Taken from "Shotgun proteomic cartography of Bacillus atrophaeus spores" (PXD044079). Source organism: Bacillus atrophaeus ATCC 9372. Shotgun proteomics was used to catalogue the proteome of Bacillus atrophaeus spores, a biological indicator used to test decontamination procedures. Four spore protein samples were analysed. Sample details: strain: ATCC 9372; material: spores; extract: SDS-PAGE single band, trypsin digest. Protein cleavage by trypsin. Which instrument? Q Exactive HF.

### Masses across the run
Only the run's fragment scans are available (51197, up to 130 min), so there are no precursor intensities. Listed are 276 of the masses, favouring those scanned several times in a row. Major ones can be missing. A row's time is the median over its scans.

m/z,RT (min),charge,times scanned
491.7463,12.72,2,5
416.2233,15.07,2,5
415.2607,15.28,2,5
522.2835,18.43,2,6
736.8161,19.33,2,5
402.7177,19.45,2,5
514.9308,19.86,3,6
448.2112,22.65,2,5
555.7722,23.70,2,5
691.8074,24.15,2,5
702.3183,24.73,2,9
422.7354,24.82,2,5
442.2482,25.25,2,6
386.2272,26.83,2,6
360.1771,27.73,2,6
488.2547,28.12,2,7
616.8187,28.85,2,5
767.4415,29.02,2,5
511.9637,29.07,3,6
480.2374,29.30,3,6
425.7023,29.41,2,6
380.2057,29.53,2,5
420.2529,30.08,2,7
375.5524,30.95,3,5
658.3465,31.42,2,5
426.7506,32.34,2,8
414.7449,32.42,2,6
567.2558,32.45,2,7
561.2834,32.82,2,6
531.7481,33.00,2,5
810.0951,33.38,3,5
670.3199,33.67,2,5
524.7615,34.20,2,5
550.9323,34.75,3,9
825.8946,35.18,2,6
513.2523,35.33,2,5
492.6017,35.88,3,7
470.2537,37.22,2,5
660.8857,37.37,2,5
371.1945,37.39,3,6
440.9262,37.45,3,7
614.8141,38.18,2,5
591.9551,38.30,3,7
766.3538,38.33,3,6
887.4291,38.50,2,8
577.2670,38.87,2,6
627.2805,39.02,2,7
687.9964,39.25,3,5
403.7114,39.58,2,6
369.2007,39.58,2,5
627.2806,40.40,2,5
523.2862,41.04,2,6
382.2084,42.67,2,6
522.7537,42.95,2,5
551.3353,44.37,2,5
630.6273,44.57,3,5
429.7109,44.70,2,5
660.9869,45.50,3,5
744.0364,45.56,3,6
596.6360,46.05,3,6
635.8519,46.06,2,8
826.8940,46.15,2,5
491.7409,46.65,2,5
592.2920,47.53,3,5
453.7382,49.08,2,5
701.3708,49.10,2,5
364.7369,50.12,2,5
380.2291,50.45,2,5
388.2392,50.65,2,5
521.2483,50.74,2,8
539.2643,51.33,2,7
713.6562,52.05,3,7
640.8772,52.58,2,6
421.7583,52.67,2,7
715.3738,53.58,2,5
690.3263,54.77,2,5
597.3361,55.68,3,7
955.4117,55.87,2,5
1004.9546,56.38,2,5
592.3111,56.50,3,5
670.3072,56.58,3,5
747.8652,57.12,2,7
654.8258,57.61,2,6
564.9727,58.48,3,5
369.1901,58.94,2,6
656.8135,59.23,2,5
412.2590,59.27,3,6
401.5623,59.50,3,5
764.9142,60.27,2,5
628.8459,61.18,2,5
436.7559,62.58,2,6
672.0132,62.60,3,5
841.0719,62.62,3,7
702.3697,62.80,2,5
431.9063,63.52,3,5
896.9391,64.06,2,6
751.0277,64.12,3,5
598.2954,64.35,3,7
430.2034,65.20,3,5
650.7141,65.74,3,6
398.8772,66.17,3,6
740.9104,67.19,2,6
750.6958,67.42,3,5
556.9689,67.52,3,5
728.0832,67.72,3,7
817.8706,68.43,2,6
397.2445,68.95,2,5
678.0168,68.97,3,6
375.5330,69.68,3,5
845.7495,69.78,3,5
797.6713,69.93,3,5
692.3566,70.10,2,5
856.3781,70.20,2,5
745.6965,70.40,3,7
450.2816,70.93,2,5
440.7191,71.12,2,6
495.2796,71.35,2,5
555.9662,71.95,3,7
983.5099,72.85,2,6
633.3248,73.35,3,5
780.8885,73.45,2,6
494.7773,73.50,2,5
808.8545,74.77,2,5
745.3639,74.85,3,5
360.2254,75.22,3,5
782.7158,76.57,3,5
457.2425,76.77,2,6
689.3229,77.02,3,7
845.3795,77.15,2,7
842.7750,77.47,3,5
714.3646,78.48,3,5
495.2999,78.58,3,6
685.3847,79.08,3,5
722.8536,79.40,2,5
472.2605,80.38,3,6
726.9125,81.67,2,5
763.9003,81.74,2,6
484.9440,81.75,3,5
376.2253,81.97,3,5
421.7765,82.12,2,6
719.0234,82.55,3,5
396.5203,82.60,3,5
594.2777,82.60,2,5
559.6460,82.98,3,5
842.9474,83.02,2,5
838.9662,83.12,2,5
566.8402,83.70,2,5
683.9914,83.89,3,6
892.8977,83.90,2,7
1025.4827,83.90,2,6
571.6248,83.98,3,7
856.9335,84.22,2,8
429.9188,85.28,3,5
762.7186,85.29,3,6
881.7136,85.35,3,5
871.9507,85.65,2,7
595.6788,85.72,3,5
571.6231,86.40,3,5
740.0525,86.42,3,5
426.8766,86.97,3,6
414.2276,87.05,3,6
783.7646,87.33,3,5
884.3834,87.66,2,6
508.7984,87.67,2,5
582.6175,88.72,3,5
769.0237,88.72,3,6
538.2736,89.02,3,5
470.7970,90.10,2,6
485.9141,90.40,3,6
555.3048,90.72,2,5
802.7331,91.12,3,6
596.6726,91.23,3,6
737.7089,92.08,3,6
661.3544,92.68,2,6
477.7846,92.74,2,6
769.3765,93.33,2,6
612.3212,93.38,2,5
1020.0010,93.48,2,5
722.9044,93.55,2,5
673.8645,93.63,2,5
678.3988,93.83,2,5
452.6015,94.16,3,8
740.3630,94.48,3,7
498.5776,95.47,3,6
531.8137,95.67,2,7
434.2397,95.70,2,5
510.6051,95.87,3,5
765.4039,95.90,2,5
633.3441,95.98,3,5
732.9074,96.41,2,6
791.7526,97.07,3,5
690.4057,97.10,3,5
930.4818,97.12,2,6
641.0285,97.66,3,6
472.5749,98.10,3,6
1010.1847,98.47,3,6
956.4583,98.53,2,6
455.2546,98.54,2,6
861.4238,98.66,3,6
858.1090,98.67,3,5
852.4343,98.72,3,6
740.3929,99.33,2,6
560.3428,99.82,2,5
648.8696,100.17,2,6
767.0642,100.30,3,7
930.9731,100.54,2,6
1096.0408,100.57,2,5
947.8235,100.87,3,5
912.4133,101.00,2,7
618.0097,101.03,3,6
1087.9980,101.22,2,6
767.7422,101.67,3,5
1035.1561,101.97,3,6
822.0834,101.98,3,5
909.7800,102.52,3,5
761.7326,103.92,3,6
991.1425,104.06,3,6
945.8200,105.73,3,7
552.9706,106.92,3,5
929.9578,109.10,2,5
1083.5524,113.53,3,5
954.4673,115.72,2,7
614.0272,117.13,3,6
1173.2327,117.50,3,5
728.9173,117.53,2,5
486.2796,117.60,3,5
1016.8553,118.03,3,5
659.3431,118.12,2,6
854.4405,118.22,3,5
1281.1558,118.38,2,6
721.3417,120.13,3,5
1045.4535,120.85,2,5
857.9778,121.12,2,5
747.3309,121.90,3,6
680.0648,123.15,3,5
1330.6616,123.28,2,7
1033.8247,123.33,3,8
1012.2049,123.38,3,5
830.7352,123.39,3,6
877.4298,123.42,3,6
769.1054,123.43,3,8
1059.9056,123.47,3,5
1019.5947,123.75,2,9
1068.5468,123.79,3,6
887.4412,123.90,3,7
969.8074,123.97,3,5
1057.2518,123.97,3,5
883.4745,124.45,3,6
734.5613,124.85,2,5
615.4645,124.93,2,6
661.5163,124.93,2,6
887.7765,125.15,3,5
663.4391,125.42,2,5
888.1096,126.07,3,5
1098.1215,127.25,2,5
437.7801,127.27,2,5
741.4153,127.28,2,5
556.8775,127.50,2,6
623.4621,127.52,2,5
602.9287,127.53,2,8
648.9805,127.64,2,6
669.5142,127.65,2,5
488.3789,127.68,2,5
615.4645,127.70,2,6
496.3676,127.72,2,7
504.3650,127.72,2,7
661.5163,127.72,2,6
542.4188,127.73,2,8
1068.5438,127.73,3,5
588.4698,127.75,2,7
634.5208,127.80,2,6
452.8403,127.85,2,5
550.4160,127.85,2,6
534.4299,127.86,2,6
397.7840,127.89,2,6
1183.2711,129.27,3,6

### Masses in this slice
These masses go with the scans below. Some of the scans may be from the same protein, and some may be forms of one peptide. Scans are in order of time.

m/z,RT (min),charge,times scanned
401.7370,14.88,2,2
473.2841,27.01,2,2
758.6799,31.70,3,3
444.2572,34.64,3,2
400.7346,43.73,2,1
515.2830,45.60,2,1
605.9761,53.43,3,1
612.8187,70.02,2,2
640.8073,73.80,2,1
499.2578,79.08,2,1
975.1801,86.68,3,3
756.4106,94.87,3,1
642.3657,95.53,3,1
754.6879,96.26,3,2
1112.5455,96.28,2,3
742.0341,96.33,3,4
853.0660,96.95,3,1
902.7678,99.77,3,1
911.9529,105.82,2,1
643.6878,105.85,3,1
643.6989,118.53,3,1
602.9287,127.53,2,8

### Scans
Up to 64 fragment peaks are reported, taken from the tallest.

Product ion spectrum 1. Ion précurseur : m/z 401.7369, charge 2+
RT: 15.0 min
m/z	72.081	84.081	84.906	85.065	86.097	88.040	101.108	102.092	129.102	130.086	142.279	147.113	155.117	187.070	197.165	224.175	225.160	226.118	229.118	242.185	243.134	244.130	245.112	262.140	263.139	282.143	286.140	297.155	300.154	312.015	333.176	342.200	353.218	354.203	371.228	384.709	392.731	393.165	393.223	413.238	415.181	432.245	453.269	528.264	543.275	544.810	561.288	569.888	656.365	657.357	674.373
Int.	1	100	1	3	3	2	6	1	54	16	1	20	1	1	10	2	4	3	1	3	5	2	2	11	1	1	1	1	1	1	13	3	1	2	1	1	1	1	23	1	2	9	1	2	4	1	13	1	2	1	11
Interpreted peaks:
- y(1), 147.113
- y(2), 262.140
- y(3), 333.176
- y(4), 432.245
- y(5), 561.288
- y(6), 674.373
- b(2), 242.185
- b(3), 371.228
- b(6), 656.365
- y(1)-H2O, 129.102
- y(1)-NH3, 130.086
- y(2)-H2O, 244.130
- y(2)-NH3, 245.112
- y(5)-H2O, 543.275
- b(2)-H2O, 224.175
- b(2)-NH3, 225.160
- b(3)-H2O, 353.218
- b(3)-NH3, 354.203
- b(4)-NH3, 453.269
- a(1), 101.108
- p-H2O++, 392.731
- p-NH3++, 393.223
- internal AD, 187.070
- internal EV, 229.118
- internal LE, 243.134
- internal EVA-H2O, 282.143
- internal VAD, 286.140
- internal EVA, 300.154
- internal LEV, 342.200
- internal LEVA, 413.238
- internal EVAD, 415.181
- immonium V, 72.081
- immonium K-NH3, 84.081
- immonium L/I, 86.097
- immonium D, 88.040
Candidate sequences:
* KLEVADK (secure, 99%)
From: Lipoprotein (BATR1942_02175, A0ABN3Z653)

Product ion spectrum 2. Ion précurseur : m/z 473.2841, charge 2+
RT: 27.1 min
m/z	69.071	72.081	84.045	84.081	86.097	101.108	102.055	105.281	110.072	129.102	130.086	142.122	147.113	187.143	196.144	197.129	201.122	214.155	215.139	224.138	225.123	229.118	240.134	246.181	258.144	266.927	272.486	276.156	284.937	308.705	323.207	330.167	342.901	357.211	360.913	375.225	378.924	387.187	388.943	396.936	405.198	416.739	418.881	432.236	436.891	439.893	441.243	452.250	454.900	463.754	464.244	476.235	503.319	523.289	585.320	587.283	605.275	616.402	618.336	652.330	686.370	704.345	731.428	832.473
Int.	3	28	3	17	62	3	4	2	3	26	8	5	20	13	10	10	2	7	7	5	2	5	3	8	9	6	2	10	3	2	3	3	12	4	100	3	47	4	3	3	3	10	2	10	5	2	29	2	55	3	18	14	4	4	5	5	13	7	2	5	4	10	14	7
Interpreted peaks:
- y(1), 147.113
- y(2), 246.181
- y(3), 375.225
- y(4), 503.319
- y(5), 616.402
- y(5)++, 308.705
- y(6), 731.428
- y(7), 832.473
- y(7)++, 416.739
- b(2), 215.139
- b(3), 330.167
- y(1)-H2O, 129.102
- y(1)-NH3, 130.086
- y(3)-H2O, 357.211
- b(2)-H2O, 197.129
- a(2), 187.143
- immonium V, 72.081
- immonium E-H2O, 84.045
- immonium K-NH3, 84.081
- immonium L/I, 86.097
- immonium K, 101.108
- immonium E, 102.055
Candidate sequences:
* ITDLKEVK (secure, 99%)
From: Lipoprotein (BATR1942_02175, A0ABN3Z653)

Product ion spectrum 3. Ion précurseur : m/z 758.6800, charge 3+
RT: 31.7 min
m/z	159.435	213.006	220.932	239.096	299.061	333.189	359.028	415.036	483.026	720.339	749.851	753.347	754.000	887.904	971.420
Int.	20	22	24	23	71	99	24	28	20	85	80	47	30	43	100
Interpreted peaks:
- y(3), 333.189
- y(15)++, 887.904
- y(18)+++, 720.339
- b(16)++, 971.420
Candidate sequences:
* DNNRPENVNYRNPENDGTR (uncertain, 60%)
* other (uncertain, 40%)
From: Lipoprotein (BATR1942_02175, A0ABN3Z653), if the peptide is right

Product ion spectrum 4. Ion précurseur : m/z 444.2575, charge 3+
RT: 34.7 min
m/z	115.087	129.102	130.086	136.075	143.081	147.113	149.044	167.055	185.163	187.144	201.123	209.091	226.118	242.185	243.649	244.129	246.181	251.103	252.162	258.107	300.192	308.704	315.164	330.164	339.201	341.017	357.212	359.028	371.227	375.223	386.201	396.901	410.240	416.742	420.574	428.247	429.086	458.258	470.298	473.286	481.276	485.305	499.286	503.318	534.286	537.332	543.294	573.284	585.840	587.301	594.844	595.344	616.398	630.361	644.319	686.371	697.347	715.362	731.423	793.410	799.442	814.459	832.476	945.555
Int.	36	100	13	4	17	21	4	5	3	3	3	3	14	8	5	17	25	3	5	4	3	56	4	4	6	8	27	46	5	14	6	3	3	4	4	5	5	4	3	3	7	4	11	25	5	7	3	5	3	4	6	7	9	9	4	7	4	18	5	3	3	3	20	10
Compared with scan 2, this peptide measures about 385.20 Da heavier. The peaks in common include scan 2's y(2), y(3), y(4), y(5), y(5)++, y(6), y(7) and y(7)++. Shifted by that mass: that scan's b(3) to 715.362 (b(7) here).
Interpreted peaks:
- y(1), 147.113
- y(2), 246.181
- y(3), 375.223
- y(4), 503.318
- y(4)++, 252.162
- y(5), 616.398
- y(5)++, 308.704
- y(6), 731.423
- y(7), 832.476
- y(7)++, 416.742
- y(8), 945.555
- y(8)++, 473.286
- y(9)++, 537.332
- y(10)++, 594.844
- y(10)+++, 396.901
- y(11)++, 630.361
- y(11)+++, 420.574
- b(2), 143.081
- b(3), 258.107
- b(4), 386.201
- b(5), 499.286
- b(7), 715.362
- b(10)++, 543.294
- y(1)-H2O, 129.102
- y(1)-NH3, 130.086
- y(3)-H2O, 357.212
- y(4)-H2O, 485.305
- y(4)-NH3++, 243.649
- y(5)-NH3++, 300.192
- y(7)-H2O, 814.459
- y(10)-H2O++, 585.840
- b(5)-H2O, 481.276
- b(7)-H2O, 697.347
- b(10)-H2O++, 534.286
- a(2), 115.087
- internal KI, 242.185
- internal DK, 244.129
- internal ADK, 315.164
- internal ITD, 330.164
- internal LKE, 371.227
- internal ADKI, 428.247
- internal DKIT, 458.258
- internal LKEV, 470.298
- y(10)++ M+1, 595.344
Candidate sequences:
* AADKITDLKEVK (secure, 99%)
From: Lipoprotein (BATR1942_02175, A0ABN3Z653)

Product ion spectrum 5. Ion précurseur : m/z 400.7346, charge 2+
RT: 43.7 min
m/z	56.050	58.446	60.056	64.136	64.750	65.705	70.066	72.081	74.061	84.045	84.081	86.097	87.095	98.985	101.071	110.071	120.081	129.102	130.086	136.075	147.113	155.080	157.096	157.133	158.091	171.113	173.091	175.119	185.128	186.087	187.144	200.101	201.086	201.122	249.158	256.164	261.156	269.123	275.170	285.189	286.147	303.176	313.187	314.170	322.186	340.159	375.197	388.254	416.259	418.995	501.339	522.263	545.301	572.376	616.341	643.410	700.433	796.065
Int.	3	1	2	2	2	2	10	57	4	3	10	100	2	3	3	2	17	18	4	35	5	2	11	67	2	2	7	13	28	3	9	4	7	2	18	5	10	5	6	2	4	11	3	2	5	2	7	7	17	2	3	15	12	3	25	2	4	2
Interpreted peaks:
- y(1), 175.119
- y(3), 303.176
- y(4), 416.259
- y(5), 545.301
- y(6), 616.341
- b(2), 185.128
- b(3), 256.164
- y(1)-NH3, 158.091
- y(3)-NH3, 286.147
- a(2), 157.133
- internal LG, 171.113
- internal AE-CO, 173.091
- internal AE, 201.086
- internal LAE, 314.170
- immonium E-H2O, 84.045
- immonium L/I, 86.097
Candidate sequences:
* ALAELGAR (secure, 98%)
From: 2,3-dihydro-2,3-dihydroxybenzoate dehydrogenase (BATR1942_13820, A0ABN3ZC78)

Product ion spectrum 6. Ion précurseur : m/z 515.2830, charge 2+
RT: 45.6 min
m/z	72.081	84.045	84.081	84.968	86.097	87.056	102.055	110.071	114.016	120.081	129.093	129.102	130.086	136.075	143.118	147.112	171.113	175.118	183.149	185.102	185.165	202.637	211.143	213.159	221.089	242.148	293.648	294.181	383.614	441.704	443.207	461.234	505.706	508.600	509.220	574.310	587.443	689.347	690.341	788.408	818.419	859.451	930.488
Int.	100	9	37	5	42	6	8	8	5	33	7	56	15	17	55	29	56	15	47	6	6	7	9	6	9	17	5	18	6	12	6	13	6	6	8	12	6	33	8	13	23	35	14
Interpreted peaks:
- y(1), 147.112
- y(4), 461.234
- y(6), 689.347
- y(7), 788.408
- y(8), 859.451
- y(9), 930.488
- b(2), 171.113
- b(3), 242.148
- y(1)-H2O, 129.102
- y(1)-NH3, 130.086
- a(2), 143.118
- immonium V, 72.081
- immonium E-H2O, 84.045
- immonium K-NH3, 84.081
- immonium L/I, 86.097
- immonium N, 87.056
- immonium E, 102.055
Candidate sequences:
* VAAVDLNAEK (secure, 99%)
From: 2,3-dihydro-2,3-dihydroxybenzoate dehydrogenase (BATR1942_13820, A0ABN3ZC78)

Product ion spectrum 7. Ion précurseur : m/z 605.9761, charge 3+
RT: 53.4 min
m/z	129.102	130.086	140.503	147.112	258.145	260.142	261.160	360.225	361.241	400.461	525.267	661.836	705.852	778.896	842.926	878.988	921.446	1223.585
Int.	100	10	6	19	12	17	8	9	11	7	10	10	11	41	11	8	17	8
Interpreted peaks:
- y(1), 147.112
- y(3), 361.241
- y(9), 921.446
- y(10)++, 525.267
- y(12), 1223.585
- y(13)++, 661.836
- y(15)++, 778.896
- y(16)++, 842.926
- b(2), 260.142
- y(1)-H2O, 129.102
- y(1)-NH3, 130.086
Candidate sequences:
* MKFSVSSKGDSVSDTLK (probable, 90%)
From: NAD kinase (ppnK, A0ABM5LUX6)

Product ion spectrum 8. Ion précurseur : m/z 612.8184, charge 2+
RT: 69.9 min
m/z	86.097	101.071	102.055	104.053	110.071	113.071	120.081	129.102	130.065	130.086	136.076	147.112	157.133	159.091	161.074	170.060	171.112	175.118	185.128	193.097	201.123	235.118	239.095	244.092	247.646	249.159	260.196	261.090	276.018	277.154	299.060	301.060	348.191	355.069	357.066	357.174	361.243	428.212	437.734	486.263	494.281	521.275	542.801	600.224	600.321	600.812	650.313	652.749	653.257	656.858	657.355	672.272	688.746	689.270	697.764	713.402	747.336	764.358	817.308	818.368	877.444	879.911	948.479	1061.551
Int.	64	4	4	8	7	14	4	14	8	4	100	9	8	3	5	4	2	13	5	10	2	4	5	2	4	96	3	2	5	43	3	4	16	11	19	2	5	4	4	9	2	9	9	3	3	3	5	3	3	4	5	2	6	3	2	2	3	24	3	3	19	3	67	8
Interpreted peaks:
- y(1), 147.112
- y(2), 260.196
- y(3), 361.243
- y(4), 521.275
- y(5), 650.313
- y(6), 764.358
- y(7), 877.444
- y(8), 948.479
- b(2), 277.154
- b(3), 348.191
- y(1)-H2O, 129.102
- y(1)-NH3, 130.086
- y(6)-NH3, 747.336
- a(2), 249.159
- internal LA-CO, 157.133
- internal LA, 185.128
- internal NE, 244.092
- internal LNE, 357.174
- internal ALNE, 428.212
- immonium L/I, 86.097
- immonium E, 102.055
- immonium Y, 136.076
Candidate sequences:
* YLALNEC(+57.02)TIK (secure, 99%)
From: NAD kinase (ppnK, A0ABM5LUX6)

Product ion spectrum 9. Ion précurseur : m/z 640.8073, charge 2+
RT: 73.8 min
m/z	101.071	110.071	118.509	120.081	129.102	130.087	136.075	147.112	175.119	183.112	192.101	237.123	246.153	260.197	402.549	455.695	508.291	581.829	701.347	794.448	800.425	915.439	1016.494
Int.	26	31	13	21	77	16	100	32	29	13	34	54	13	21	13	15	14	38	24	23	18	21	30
Interpreted peaks:
- y(1), 147.112
- y(2), 260.197
- y(5), 701.347
- y(6), 800.425
- y(7), 915.439
- y(8), 1016.494
- y(1)-H2O, 129.102
- y(1)-NH3, 130.087
- a(2), 237.123
- immonium Y, 136.075
Candidate sequences:
* YTTDVYYDIK (secure, 99%)
From: Membrane component (BATR1942_00860, A0ABM5LTQ3)

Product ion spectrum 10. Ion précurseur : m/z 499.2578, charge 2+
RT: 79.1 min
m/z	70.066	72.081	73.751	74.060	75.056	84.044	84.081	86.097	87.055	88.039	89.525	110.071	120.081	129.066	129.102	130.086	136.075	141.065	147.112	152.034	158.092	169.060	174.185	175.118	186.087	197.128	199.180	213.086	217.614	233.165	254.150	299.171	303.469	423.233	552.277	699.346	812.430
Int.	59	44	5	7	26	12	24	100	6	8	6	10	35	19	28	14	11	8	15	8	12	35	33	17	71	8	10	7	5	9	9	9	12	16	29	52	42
Interpreted peaks:
- y(1), 175.118
- y(3), 423.233
- y(4), 552.277
- y(5), 699.346
- y(6), 812.430
- b(2), 186.087
- b(3), 299.171
- b(2)-NH3, 169.060
- a(2), 158.092
- immonium T, 74.060
- immonium E-H2O, 84.044
- immonium L/I, 86.097
- immonium F, 120.081
Candidate sequences:
* GQLFETFR (secure, 99%)
From: NAD kinase (ppnK, A0ABM5LUX6)

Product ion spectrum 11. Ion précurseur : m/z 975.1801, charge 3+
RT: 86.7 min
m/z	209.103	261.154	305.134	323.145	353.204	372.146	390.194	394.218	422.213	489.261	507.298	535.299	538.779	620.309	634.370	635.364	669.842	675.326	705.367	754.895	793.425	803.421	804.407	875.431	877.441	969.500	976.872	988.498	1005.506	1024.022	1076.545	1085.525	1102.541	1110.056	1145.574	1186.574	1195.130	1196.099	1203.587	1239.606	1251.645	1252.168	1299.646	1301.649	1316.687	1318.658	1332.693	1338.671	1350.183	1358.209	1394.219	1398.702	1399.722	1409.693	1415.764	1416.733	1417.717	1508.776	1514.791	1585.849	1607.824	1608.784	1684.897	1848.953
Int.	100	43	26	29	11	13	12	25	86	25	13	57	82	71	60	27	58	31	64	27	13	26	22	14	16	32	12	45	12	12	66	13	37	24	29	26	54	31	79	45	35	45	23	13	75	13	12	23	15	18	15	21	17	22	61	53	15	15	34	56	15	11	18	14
Interpreted peaks:
- y(2), 261.154
- y(3), 390.194
- y(4), 489.261
- y(6), 675.326
- y(7), 803.421
- y(9), 988.498
- y(10), 1102.541
- y(11), 1203.587
- y(12), 1316.687
- y(13), 1415.764
- y(14), 1514.791
- y(15), 1585.849
- y(15)++, 793.425
- y(16), 1684.897
- y(19)++, 1024.022
- y(21)++, 1110.056
- y(22)++, 1145.574
- y(23)++, 1195.130
- y(24)++, 1251.645
- y(26)++, 1358.209
- b(2), 209.103
- b(3), 323.145
- b(4), 422.213
- b(5), 535.299
- b(6), 634.370
- b(7)++, 353.204
- b(9), 877.441
- b(10), 1005.506
- b(11), 1076.545
- b(11)++, 538.779
- b(12), 1239.606
- b(12)++, 620.309
- b(13), 1338.671
- b(13)++, 669.842
- b(14), 1409.693
- b(14)++, 705.367
- b(15), 1508.776
- b(15)++, 754.895
- b(16), 1607.824
- y(10)-NH3, 1085.525
- y(11)-NH3, 1186.574
- y(12)-NH3, 1299.646
- y(13)-NH3, 1398.702
- b(3)-H2O, 305.134
- a(4), 394.218
- a(5), 507.298
- p-NH3+++, 969.500
Candidate sequences:
* HANVIVAGDQAYVAVVLTNGQKGEVENK (secure, 99%)
From: Lipoprotein (BATR1942_02175, A0ABN3Z653)

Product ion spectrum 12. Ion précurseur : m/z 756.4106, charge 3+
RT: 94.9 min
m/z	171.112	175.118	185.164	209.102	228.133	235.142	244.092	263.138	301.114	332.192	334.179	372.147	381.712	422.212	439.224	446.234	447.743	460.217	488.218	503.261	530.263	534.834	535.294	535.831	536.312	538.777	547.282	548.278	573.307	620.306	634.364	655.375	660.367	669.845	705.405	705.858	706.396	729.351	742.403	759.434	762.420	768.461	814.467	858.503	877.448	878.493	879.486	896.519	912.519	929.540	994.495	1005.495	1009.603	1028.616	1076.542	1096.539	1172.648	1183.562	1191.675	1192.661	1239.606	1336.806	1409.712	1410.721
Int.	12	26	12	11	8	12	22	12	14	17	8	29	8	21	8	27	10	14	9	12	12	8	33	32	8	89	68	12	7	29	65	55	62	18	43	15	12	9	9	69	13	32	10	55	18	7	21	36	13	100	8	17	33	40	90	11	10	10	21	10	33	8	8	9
Compared with scan 11, the neutral mass is about 656.31 Da lighter. Shared peaks include scan 11's b(9), b(10), b(11), b(11)++, b(12), b(12)++, b(13)++ and b(14). Moved by the same mass: that scan's y(9) to 332.192 (y(3) here), y(10) to 446.234 (y(4) here), y(11) to 547.282 (y(5) here), y(12) to 660.367 (y(6) here), y(15) to 929.540 (y(9) here).
Interpreted peaks:
- y(3), 332.192
- y(4), 446.234
- y(5), 547.282
- y(6), 660.367
- y(7), 759.434
- y(8), 858.503
- y(9), 929.540
- y(10), 1028.616
- y(11), 1191.675
- b(2), 209.102
- b(4), 422.212
- b(5), 535.294
- b(6), 634.364
- b(7), 705.405
- b(8), 762.420
- b(8)++, 381.712
- b(9), 877.448
- b(9)++, 439.224
- b(10), 1005.495
- b(10)++, 503.261
- b(11), 1076.542
- b(11)++, 538.777
- b(12), 1239.606
- b(12)++, 620.306
- b(13)++, 669.845
- b(14), 1409.712
- y(5)-NH3, 530.263
- y(7)-NH3, 742.403
- y(9)-NH3, 912.519
- internal VA, 171.112
- internal VAG, 228.133
- internal YV-CO, 235.142
- internal DQ, 244.092
- internal YV, 263.138
- internal GDQ, 301.114
- internal AGDQ, 372.147
- b(14) M+1, 1410.721
Candidate sequences:
* HANVIVAGDQAYVAVVLTNGQK (secure, 99%)
From: Lipoprotein (BATR1942_02175, A0ABN3Z653)

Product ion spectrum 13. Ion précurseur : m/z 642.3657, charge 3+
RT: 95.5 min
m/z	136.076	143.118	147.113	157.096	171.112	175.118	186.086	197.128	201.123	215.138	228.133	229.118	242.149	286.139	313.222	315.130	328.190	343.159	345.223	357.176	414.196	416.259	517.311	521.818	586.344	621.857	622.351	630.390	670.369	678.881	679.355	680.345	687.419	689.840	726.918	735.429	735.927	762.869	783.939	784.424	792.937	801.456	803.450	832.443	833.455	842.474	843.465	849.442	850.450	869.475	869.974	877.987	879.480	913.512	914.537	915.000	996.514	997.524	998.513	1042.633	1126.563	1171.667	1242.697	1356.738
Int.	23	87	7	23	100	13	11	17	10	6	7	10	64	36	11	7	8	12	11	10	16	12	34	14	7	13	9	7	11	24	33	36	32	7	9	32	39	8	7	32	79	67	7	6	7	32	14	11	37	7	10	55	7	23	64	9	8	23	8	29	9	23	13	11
Compared with scan 6, this peptide measures about 895.52 Da heavier. Recurring here: scan 6's b(2) and b(3). Moved by the same mass: that scan's y(1) to 1042.633 (y(10) here), y(4) to 1356.738 (y(13) here).
Interpreted peaks:
- y(1), 175.118
- y(3), 345.223
- y(4), 416.259
- y(5), 517.311
- y(6), 630.390
- y(7), 687.419
- y(8), 801.456
- y(9), 914.537
- y(10), 1042.633
- y(10)++, 521.818
- y(11), 1171.667
- y(11)++, 586.344
- y(12), 1242.697
- y(12)++, 621.857
- y(13), 1356.738
- y(13)++, 678.881
- y(14)++, 735.429
- y(15)++, 792.937
- y(16)++, 842.474
- y(17)++, 877.987
- y(18)++, 913.512
- b(2), 171.112
- b(3), 242.149
- y(8)-NH3, 784.424
- y(13)-NH3++, 670.369
- y(14)-NH3++, 726.918
- y(15)-H2O++, 783.939
- y(16)-H2O++, 833.455
- y(17)-NH3++, 869.475
- a(2), 143.118
- internal NA, 186.086
- internal LT-H2O, 197.128
- internal DL-CO, 201.123
- internal LT, 215.138
- internal LN, 228.133
- internal DL, 229.118
- internal AVD, 286.139
- internal NAE, 315.130
- internal DLN, 343.159
- internal AAVD, 357.176
- internal DLNA, 414.196
- y(14)++ M+1, 735.927
- y(17)-NH3++ M+1, 869.974
Candidate sequences:
* VAAVDLNAEKLNGLTAGLR (secure, 99%)
From: 2,3-dihydro-2,3-dihydroxybenzoate dehydrogenase (BATR1942_13820, A0ABN3ZC78)

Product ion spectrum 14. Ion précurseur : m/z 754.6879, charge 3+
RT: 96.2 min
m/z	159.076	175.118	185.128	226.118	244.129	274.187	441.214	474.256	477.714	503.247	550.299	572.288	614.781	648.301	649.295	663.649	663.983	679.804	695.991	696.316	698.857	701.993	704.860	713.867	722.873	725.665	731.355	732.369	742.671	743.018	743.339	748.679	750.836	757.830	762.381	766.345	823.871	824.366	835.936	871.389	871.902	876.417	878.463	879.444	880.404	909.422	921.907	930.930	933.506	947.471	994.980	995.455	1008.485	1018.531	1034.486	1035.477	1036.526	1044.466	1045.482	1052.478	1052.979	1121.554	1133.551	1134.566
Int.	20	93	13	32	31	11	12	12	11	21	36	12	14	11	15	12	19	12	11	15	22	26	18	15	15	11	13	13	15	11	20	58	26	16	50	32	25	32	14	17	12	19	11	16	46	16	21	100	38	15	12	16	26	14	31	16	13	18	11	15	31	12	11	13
Interpreted peaks: none made
Candidate sequences: no reliable match

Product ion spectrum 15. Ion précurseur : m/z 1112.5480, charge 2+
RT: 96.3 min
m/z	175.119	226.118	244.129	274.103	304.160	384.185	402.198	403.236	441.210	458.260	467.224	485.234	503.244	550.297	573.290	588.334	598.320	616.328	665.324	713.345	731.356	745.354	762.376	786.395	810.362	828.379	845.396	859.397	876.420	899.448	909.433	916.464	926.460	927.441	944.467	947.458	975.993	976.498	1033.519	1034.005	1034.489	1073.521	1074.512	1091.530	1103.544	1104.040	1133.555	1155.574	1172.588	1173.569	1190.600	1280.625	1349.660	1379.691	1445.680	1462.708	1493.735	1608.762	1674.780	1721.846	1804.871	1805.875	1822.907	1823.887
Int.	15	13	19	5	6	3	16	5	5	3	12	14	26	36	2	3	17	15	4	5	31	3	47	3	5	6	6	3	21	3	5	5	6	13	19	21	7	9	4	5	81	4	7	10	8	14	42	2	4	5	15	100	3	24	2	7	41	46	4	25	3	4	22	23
Interpreted peaks:
- y(1), 175.119
- y(2), 304.160
- y(4), 550.297
- y(5), 665.324
- y(6), 762.376
- y(7), 876.420
- y(8), 947.458
- y(9), 1034.489
- y(10), 1133.555
- y(11), 1280.625
- y(12), 1379.691
- y(13), 1493.735
- y(14), 1608.762
- y(15), 1721.846
- y(16), 1822.907
- y(17)++, 975.993
- y(18)++, 1033.519
- b(3), 274.103
- b(4), 402.198
- b(5), 503.244
- b(6), 616.328
- b(7), 731.356
- b(8), 845.396
- b(9), 944.467
- b(10), 1091.530
- b(11), 1190.600
- b(14), 1462.708
- b(16), 1674.780
- y(6)-NH3, 745.354
- y(7)-NH3, 859.397
- y(16)-NH3, 1805.875
- b(4)-H2O, 384.185
- b(5)-H2O, 485.234
- b(6)-H2O, 598.320
- b(7)-H2O, 713.345
- b(8)-NH3, 828.379
- b(9)-H2O, 926.460
- b(9)-NH3, 927.441
- b(10)-H2O, 1073.521
- b(10)-NH3, 1074.512
- b(11)-H2O, 1172.588
- b(11)-NH3, 1173.569
- b(14)-NH3, 1445.680
- a(6), 588.334
- p-H2O++, 1103.544
- p-NH3++, 1104.040
- internal DK, 244.129
- internal DKTI, 458.260
- y(17)++ M+1, 976.498
Candidate sequences:
* SADKTIDNVFVSANPDFVER (secure, 99%)
From: Lipoprotein (BATR1942_02175, A0ABN3Z653)

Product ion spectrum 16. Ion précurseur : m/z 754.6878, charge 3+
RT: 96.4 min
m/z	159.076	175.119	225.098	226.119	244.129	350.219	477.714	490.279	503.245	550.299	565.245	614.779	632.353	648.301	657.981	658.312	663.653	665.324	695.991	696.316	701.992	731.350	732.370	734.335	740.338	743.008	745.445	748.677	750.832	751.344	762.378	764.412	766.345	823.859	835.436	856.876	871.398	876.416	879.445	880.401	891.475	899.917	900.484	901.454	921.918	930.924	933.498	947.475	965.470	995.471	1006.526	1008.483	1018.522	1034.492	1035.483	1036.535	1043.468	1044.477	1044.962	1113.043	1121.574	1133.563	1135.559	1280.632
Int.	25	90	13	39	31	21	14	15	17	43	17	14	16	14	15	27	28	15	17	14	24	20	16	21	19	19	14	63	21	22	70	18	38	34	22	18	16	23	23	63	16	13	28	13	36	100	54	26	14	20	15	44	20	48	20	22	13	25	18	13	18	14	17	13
Interpreted peaks: none made
Candidate sequences: no peptide assigned

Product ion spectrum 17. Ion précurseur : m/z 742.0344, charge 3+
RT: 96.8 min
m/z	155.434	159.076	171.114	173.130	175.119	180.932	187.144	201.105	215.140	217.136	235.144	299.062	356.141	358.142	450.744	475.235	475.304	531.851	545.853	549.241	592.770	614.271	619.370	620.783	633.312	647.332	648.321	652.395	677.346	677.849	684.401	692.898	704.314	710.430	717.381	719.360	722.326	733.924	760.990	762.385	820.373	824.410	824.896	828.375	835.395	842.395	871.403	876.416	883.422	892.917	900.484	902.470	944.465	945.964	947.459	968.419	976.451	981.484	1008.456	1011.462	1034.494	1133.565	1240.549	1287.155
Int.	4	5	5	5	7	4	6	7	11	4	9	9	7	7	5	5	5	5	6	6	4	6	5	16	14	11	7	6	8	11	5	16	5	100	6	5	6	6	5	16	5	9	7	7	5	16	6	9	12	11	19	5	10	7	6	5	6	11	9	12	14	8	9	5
Same neutral mass as scan 15, in a different charge state. The peaks in common include scan 15's b(9), y(1), y(6), y(7), y(8), y(9) and y(10).
Interpreted peaks:
- y(1), 175.119
- y(6), 762.385
- y(7), 876.416
- y(8), 947.459
- y(9), 1034.494
- y(10), 1133.565
- b(2), 159.076
- b(9), 944.465
- b(8)-NH3, 828.375
Candidate sequences:
* SADKTIDNVFVSANPDFVER (probable, 90%)
From: Lipoprotein (BATR1942_02175, A0ABN3Z653)

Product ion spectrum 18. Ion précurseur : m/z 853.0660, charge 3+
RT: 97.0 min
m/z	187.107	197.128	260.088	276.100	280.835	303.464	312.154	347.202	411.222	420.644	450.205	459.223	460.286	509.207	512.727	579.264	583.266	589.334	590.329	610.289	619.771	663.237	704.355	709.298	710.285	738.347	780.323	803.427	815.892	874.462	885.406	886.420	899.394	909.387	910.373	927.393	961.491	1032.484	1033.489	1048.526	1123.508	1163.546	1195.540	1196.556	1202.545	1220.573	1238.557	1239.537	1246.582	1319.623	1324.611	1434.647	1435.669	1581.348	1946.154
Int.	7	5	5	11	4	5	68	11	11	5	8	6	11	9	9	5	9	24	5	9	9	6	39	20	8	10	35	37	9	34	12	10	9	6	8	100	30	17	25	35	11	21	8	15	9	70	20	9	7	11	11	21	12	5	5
Interpreted peaks:
- y(3), 347.202
- y(4), 460.286
- y(5), 589.334
- y(6), 704.355
- y(7), 803.427
- y(8), 874.462
- y(9), 961.491
- y(10), 1048.526
- y(11), 1163.546
- y(12), 1220.573
- y(13), 1319.623
- y(14), 1434.647
- y(16)++, 815.892
- b(5), 509.207
- b(7), 709.298
- b(8), 780.323
- b(9), 927.393
- b(10)++, 512.727
- b(11), 1123.508
- b(12), 1238.557
- b(12)++, 619.771
- y(12)-H2O, 1202.545
- b(9)-H2O, 909.387
- b(9)-NH3, 910.373
- a(9), 899.394
- internal PV, 197.128
- internal GDS, 260.088
- internal PVD, 312.154
- internal PVDV, 411.222
- internal FPVD, 459.223
- internal PVDVGD, 583.266
Candidate sequences:
* ADGHQAEAFPVDVGDSSAVDEITAR (secure, 99%)
From: 2,3-dihydro-2,3-dihydroxybenzoate dehydrogenase (BATR1942_13820, A0ABN3ZC78)

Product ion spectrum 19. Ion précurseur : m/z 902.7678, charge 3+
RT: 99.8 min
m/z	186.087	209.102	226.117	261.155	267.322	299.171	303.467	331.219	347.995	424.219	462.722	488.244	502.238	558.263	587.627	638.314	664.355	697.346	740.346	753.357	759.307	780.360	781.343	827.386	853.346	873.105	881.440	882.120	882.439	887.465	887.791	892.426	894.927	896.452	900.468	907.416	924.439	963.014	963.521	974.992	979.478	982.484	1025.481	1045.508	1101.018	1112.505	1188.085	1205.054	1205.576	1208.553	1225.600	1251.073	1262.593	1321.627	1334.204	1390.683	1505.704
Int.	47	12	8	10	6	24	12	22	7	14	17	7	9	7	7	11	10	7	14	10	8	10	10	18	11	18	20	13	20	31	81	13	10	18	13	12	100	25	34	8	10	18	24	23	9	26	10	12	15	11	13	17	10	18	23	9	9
Interpreted peaks:
- y(2), 261.155
- y(3), 424.219
- y(7), 740.346
- y(8), 827.386
- y(9), 924.439
- y(9)++, 462.722
- y(10), 1025.481
- y(11), 1112.505
- y(12), 1225.600
- b(2), 186.087
- b(3), 299.171
- b(11), 1208.553
- y(9)-NH3, 907.416
- b(5)-NH3, 558.263
Candidate sequences:
* GQLFETFRGDGLC(+57.02)LSTPSGSTAYNK (probable, 90%)
From: NAD kinase (ppnK, A0ABM5LUX6)

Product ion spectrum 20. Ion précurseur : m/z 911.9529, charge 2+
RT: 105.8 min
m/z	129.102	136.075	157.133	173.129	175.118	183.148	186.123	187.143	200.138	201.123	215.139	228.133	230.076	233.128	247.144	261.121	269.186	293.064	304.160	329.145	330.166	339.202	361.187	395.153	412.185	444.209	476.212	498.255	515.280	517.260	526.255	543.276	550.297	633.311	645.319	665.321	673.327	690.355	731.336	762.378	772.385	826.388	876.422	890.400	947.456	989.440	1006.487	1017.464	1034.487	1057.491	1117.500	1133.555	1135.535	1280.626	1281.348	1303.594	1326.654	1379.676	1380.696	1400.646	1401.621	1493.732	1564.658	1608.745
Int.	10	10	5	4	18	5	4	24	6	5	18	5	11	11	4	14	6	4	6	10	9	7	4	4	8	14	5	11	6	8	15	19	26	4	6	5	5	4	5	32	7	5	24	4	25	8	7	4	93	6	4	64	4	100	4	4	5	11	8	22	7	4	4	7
Against scan 17, the neutral mass is about 401.19 Da lighter. The peaks in common include that scan's y(1), y(6), y(7), y(8), y(9) and y(10). Shifted by that mass: scan 17's b(9) to 543.276 (b(5) here).
Interpreted peaks:
- y(1), 175.118
- y(2), 304.160
- y(4), 550.297
- y(5), 665.321
- y(6), 762.378
- y(7), 876.422
- y(8), 947.456
- y(9), 1034.487
- y(10), 1133.555
- y(11), 1280.626
- y(12), 1379.676
- y(13), 1493.732
- y(14), 1608.745
- b(2), 215.139
- b(3), 330.166
- b(4), 444.209
- b(5), 543.276
- y(9)-NH3, 1017.464
- b(5)-NH3, 526.255
- b(7)-NH3, 772.385
- a(2), 187.143
- a(5), 515.280
- internal DN, 230.076
- internal VF, 247.144
- internal DNV, 329.145
- internal NVF, 361.187
- internal DNVF, 476.212
Candidate sequences:
* TIDNVFVSANPDFVER (secure, 99%)
From: Lipoprotein (BATR1942_02175, A0ABN3Z653)

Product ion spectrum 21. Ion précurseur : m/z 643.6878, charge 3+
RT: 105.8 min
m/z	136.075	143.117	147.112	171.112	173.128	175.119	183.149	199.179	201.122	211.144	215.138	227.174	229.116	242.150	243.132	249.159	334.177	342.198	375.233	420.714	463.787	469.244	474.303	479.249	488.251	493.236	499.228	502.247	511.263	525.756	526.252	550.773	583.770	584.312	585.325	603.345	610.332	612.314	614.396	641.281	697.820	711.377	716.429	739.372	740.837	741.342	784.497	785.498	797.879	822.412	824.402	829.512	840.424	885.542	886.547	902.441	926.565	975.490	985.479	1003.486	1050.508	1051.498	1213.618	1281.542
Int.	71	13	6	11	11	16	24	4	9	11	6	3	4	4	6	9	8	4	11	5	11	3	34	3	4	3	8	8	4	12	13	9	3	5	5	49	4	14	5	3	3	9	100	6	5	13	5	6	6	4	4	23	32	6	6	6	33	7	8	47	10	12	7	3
Interpreted peaks:
- y(1), 175.119
- y(3), 375.233
- y(4), 474.303
- y(5), 603.345
- y(6), 716.429
- y(7), 829.512
- y(8), 926.565
- y(8)++, 463.787
- b(4), 499.228
- b(5), 612.314
- b(6), 711.377
- b(7), 840.424
- b(7)++, 420.714
- b(8), 1003.486
- b(8)++, 502.247
- b(9)++, 550.773
- b(10), 1213.618
- b(7)-H2O, 822.412
- b(8)-H2O, 985.479
- b(8)-H2O++, 493.236
- a(2), 171.112
- a(3), 334.177
- a(8), 975.490
- internal VT-CO, 173.128
- internal PI-CO, 183.149
- internal IL-CO, 199.179
- internal VT, 201.122
- internal PI, 211.144
- internal LE-CO, 215.138
- internal IL, 227.174
- internal VE, 229.116
- internal LE, 243.132
- internal PYHI, 511.263
- internal PYHIV, 610.332
- internal PYHIVE, 739.372
- immonium Y, 136.075
Candidate sequences:
* TPYHIVEYPILEVTVR (secure, 99%)
From: NAD kinase (ppnK, A0ABM5LUX6)

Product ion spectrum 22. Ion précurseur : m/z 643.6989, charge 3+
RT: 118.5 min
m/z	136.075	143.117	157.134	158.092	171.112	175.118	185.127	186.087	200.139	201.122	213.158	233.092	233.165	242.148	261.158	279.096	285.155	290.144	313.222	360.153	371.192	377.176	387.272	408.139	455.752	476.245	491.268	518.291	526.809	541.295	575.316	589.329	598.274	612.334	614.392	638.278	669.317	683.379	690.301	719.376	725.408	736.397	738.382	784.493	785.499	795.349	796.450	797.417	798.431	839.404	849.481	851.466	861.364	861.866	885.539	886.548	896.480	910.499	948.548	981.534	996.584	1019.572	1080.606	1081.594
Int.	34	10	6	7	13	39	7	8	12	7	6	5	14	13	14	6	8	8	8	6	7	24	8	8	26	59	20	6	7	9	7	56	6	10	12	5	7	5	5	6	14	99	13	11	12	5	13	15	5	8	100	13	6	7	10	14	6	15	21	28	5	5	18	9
Interpreted peaks:
- y(1), 175.118
- y(2), 290.144
- y(3), 377.176
- y(4), 476.245
- y(5), 589.329
- y(6), 736.397
- y(7), 849.481
- y(8), 948.548
- b(2), 185.127
- b(3), 313.222
- b(6), 612.334
- b(8), 796.450
- b(9), 910.499
- b(9)++, 455.752
- b(10), 981.534
- b(10)++, 491.268
- b(11), 1080.606
- y(1)-NH3, 158.092
- y(3)-NH3, 360.153
- y(6)-NH3, 719.376
- a(2), 157.134
- internal AN, 186.087
- internal AK, 200.139
- internal VL, 213.158
- internal LF-CO, 233.165
- internal LF, 261.158
- internal NAV, 285.155
Candidate sequences:
* IAKPSDIANAVLFLVSDR (secure, 99%)
From: 2,3-dihydro-2,3-dihydroxybenzoate dehydrogenase (BATR1942_13820, A0ABN3ZC78)
Probable co-eluting peptide: VAAVEAEGDAQTGINIVLR (3+, m/z 642.68): b(2) 171.112, b(3) 242.148, y(3) 387.272, b(6) 541.295, y(5) 614.392

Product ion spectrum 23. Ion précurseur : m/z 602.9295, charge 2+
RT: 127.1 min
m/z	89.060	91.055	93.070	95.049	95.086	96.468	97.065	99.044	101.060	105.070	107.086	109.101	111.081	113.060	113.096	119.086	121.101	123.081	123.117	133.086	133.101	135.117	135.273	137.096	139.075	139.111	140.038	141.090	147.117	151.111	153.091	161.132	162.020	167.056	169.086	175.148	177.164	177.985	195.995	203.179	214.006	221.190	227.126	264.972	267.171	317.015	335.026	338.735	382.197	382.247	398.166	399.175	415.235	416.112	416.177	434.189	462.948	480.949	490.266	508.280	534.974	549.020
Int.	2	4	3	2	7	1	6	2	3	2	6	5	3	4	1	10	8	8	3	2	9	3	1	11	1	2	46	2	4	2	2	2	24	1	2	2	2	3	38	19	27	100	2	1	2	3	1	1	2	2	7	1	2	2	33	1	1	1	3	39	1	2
Interpreted peaks: none made
Candidate sequences: no confident match

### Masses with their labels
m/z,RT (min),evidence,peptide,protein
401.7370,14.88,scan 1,KLEVADK,Lipoprotein (A0ABN3Z653)
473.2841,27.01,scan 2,ITDLKEVK,Lipoprotein (A0ABN3Z653)
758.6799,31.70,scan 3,DNNRPENVNYRNPENDGTR (uncertain),"Lipoprotein (A0ABN3Z653), if the peptide is right"
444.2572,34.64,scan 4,AADKITDLKEVK,Lipoprotein (A0ABN3Z653)
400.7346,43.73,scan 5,ALAELGAR,"2,3-dihydro-2,3-dihydroxybenzoate dehydrogenase (A0ABN3ZC78)"
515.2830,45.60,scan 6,VAAVDLNAEK,"2,3-dihydro-2,3-dihydroxybenzoate dehydrogenase (A0ABN3ZC78)"
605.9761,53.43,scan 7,MKFSVSSKGDSVSDTLK,ppnK
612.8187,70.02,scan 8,YLALNEC(+57.02)TIK,ppnK
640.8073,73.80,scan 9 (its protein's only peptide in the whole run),YTTDVYYDIK,Membrane component (A0ABM5LTQ3) (rests on one peptide)
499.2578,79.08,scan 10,GQLFETFR,ppnK
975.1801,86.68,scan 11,HANVIVAGDQAYVAVVLTNGQKGEVENK,Lipoprotein (A0ABN3Z653)
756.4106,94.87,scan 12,HANVIVAGDQAYVAVVLTNGQK,Lipoprotein (A0ABN3Z653)
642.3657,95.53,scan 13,VAAVDLNAEKLNGLTAGLR,"2,3-dihydro-2,3-dihydroxybenzoate dehydrogenase (A0ABN3ZC78)"
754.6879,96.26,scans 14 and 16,unassigned,-
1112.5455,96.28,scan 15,SADKTIDNVFVSANPDFVER,Lipoprotein (A0ABN3Z653)
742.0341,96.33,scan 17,SADKTIDNVFVSANPDFVER,Lipoprotein (A0ABN3Z653)
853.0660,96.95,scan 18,ADGHQAEAFPVDVGDSSAVDEITAR,"2,3-dihydro-2,3-dihydroxybenzoate dehydrogenase (A0ABN3ZC78)"
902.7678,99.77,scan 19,GQLFETFRGDGLC(+57.02)LSTPSGSTAYNK,ppnK
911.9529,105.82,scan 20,TIDNVFVSANPDFVER,Lipoprotein (A0ABN3Z653)
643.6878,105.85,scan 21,TPYHIVEYPILEVTVR,ppnK
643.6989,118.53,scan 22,IAKPSDIANAVLFLVSDR,"2,3-dihydro-2,3-dihydroxybenzoate dehydrogenase (A0ABN3ZC78)"
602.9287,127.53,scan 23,unassigned,-

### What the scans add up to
- Scans 1, 2, 4, 11, 12, 15, 17 and 20: 7 peptides of Lipoprotein (BATR1942_02175, A0ABN3Z653). These scans cover residues 85-131 and 142-161 of its 194 residues. Scan 3 may belong here too.
- Scans 5, 6, 13, 18 and 22: 5 peptides of 2,3-dihydro-2,3-dihydroxybenzoate dehydrogenase (BATR1942_13820, A0ABN3ZC78). These scans cover residues 27-78 and 225-242 of its 261 residues.
- Scans 7, 8, 10, 19 and 21: 5 peptides of NAD kinase (ppnK, A0ABM5LUX6). These scans cover residues 1-17, 93-108, 118-127 and 141-165 of its 266 residues.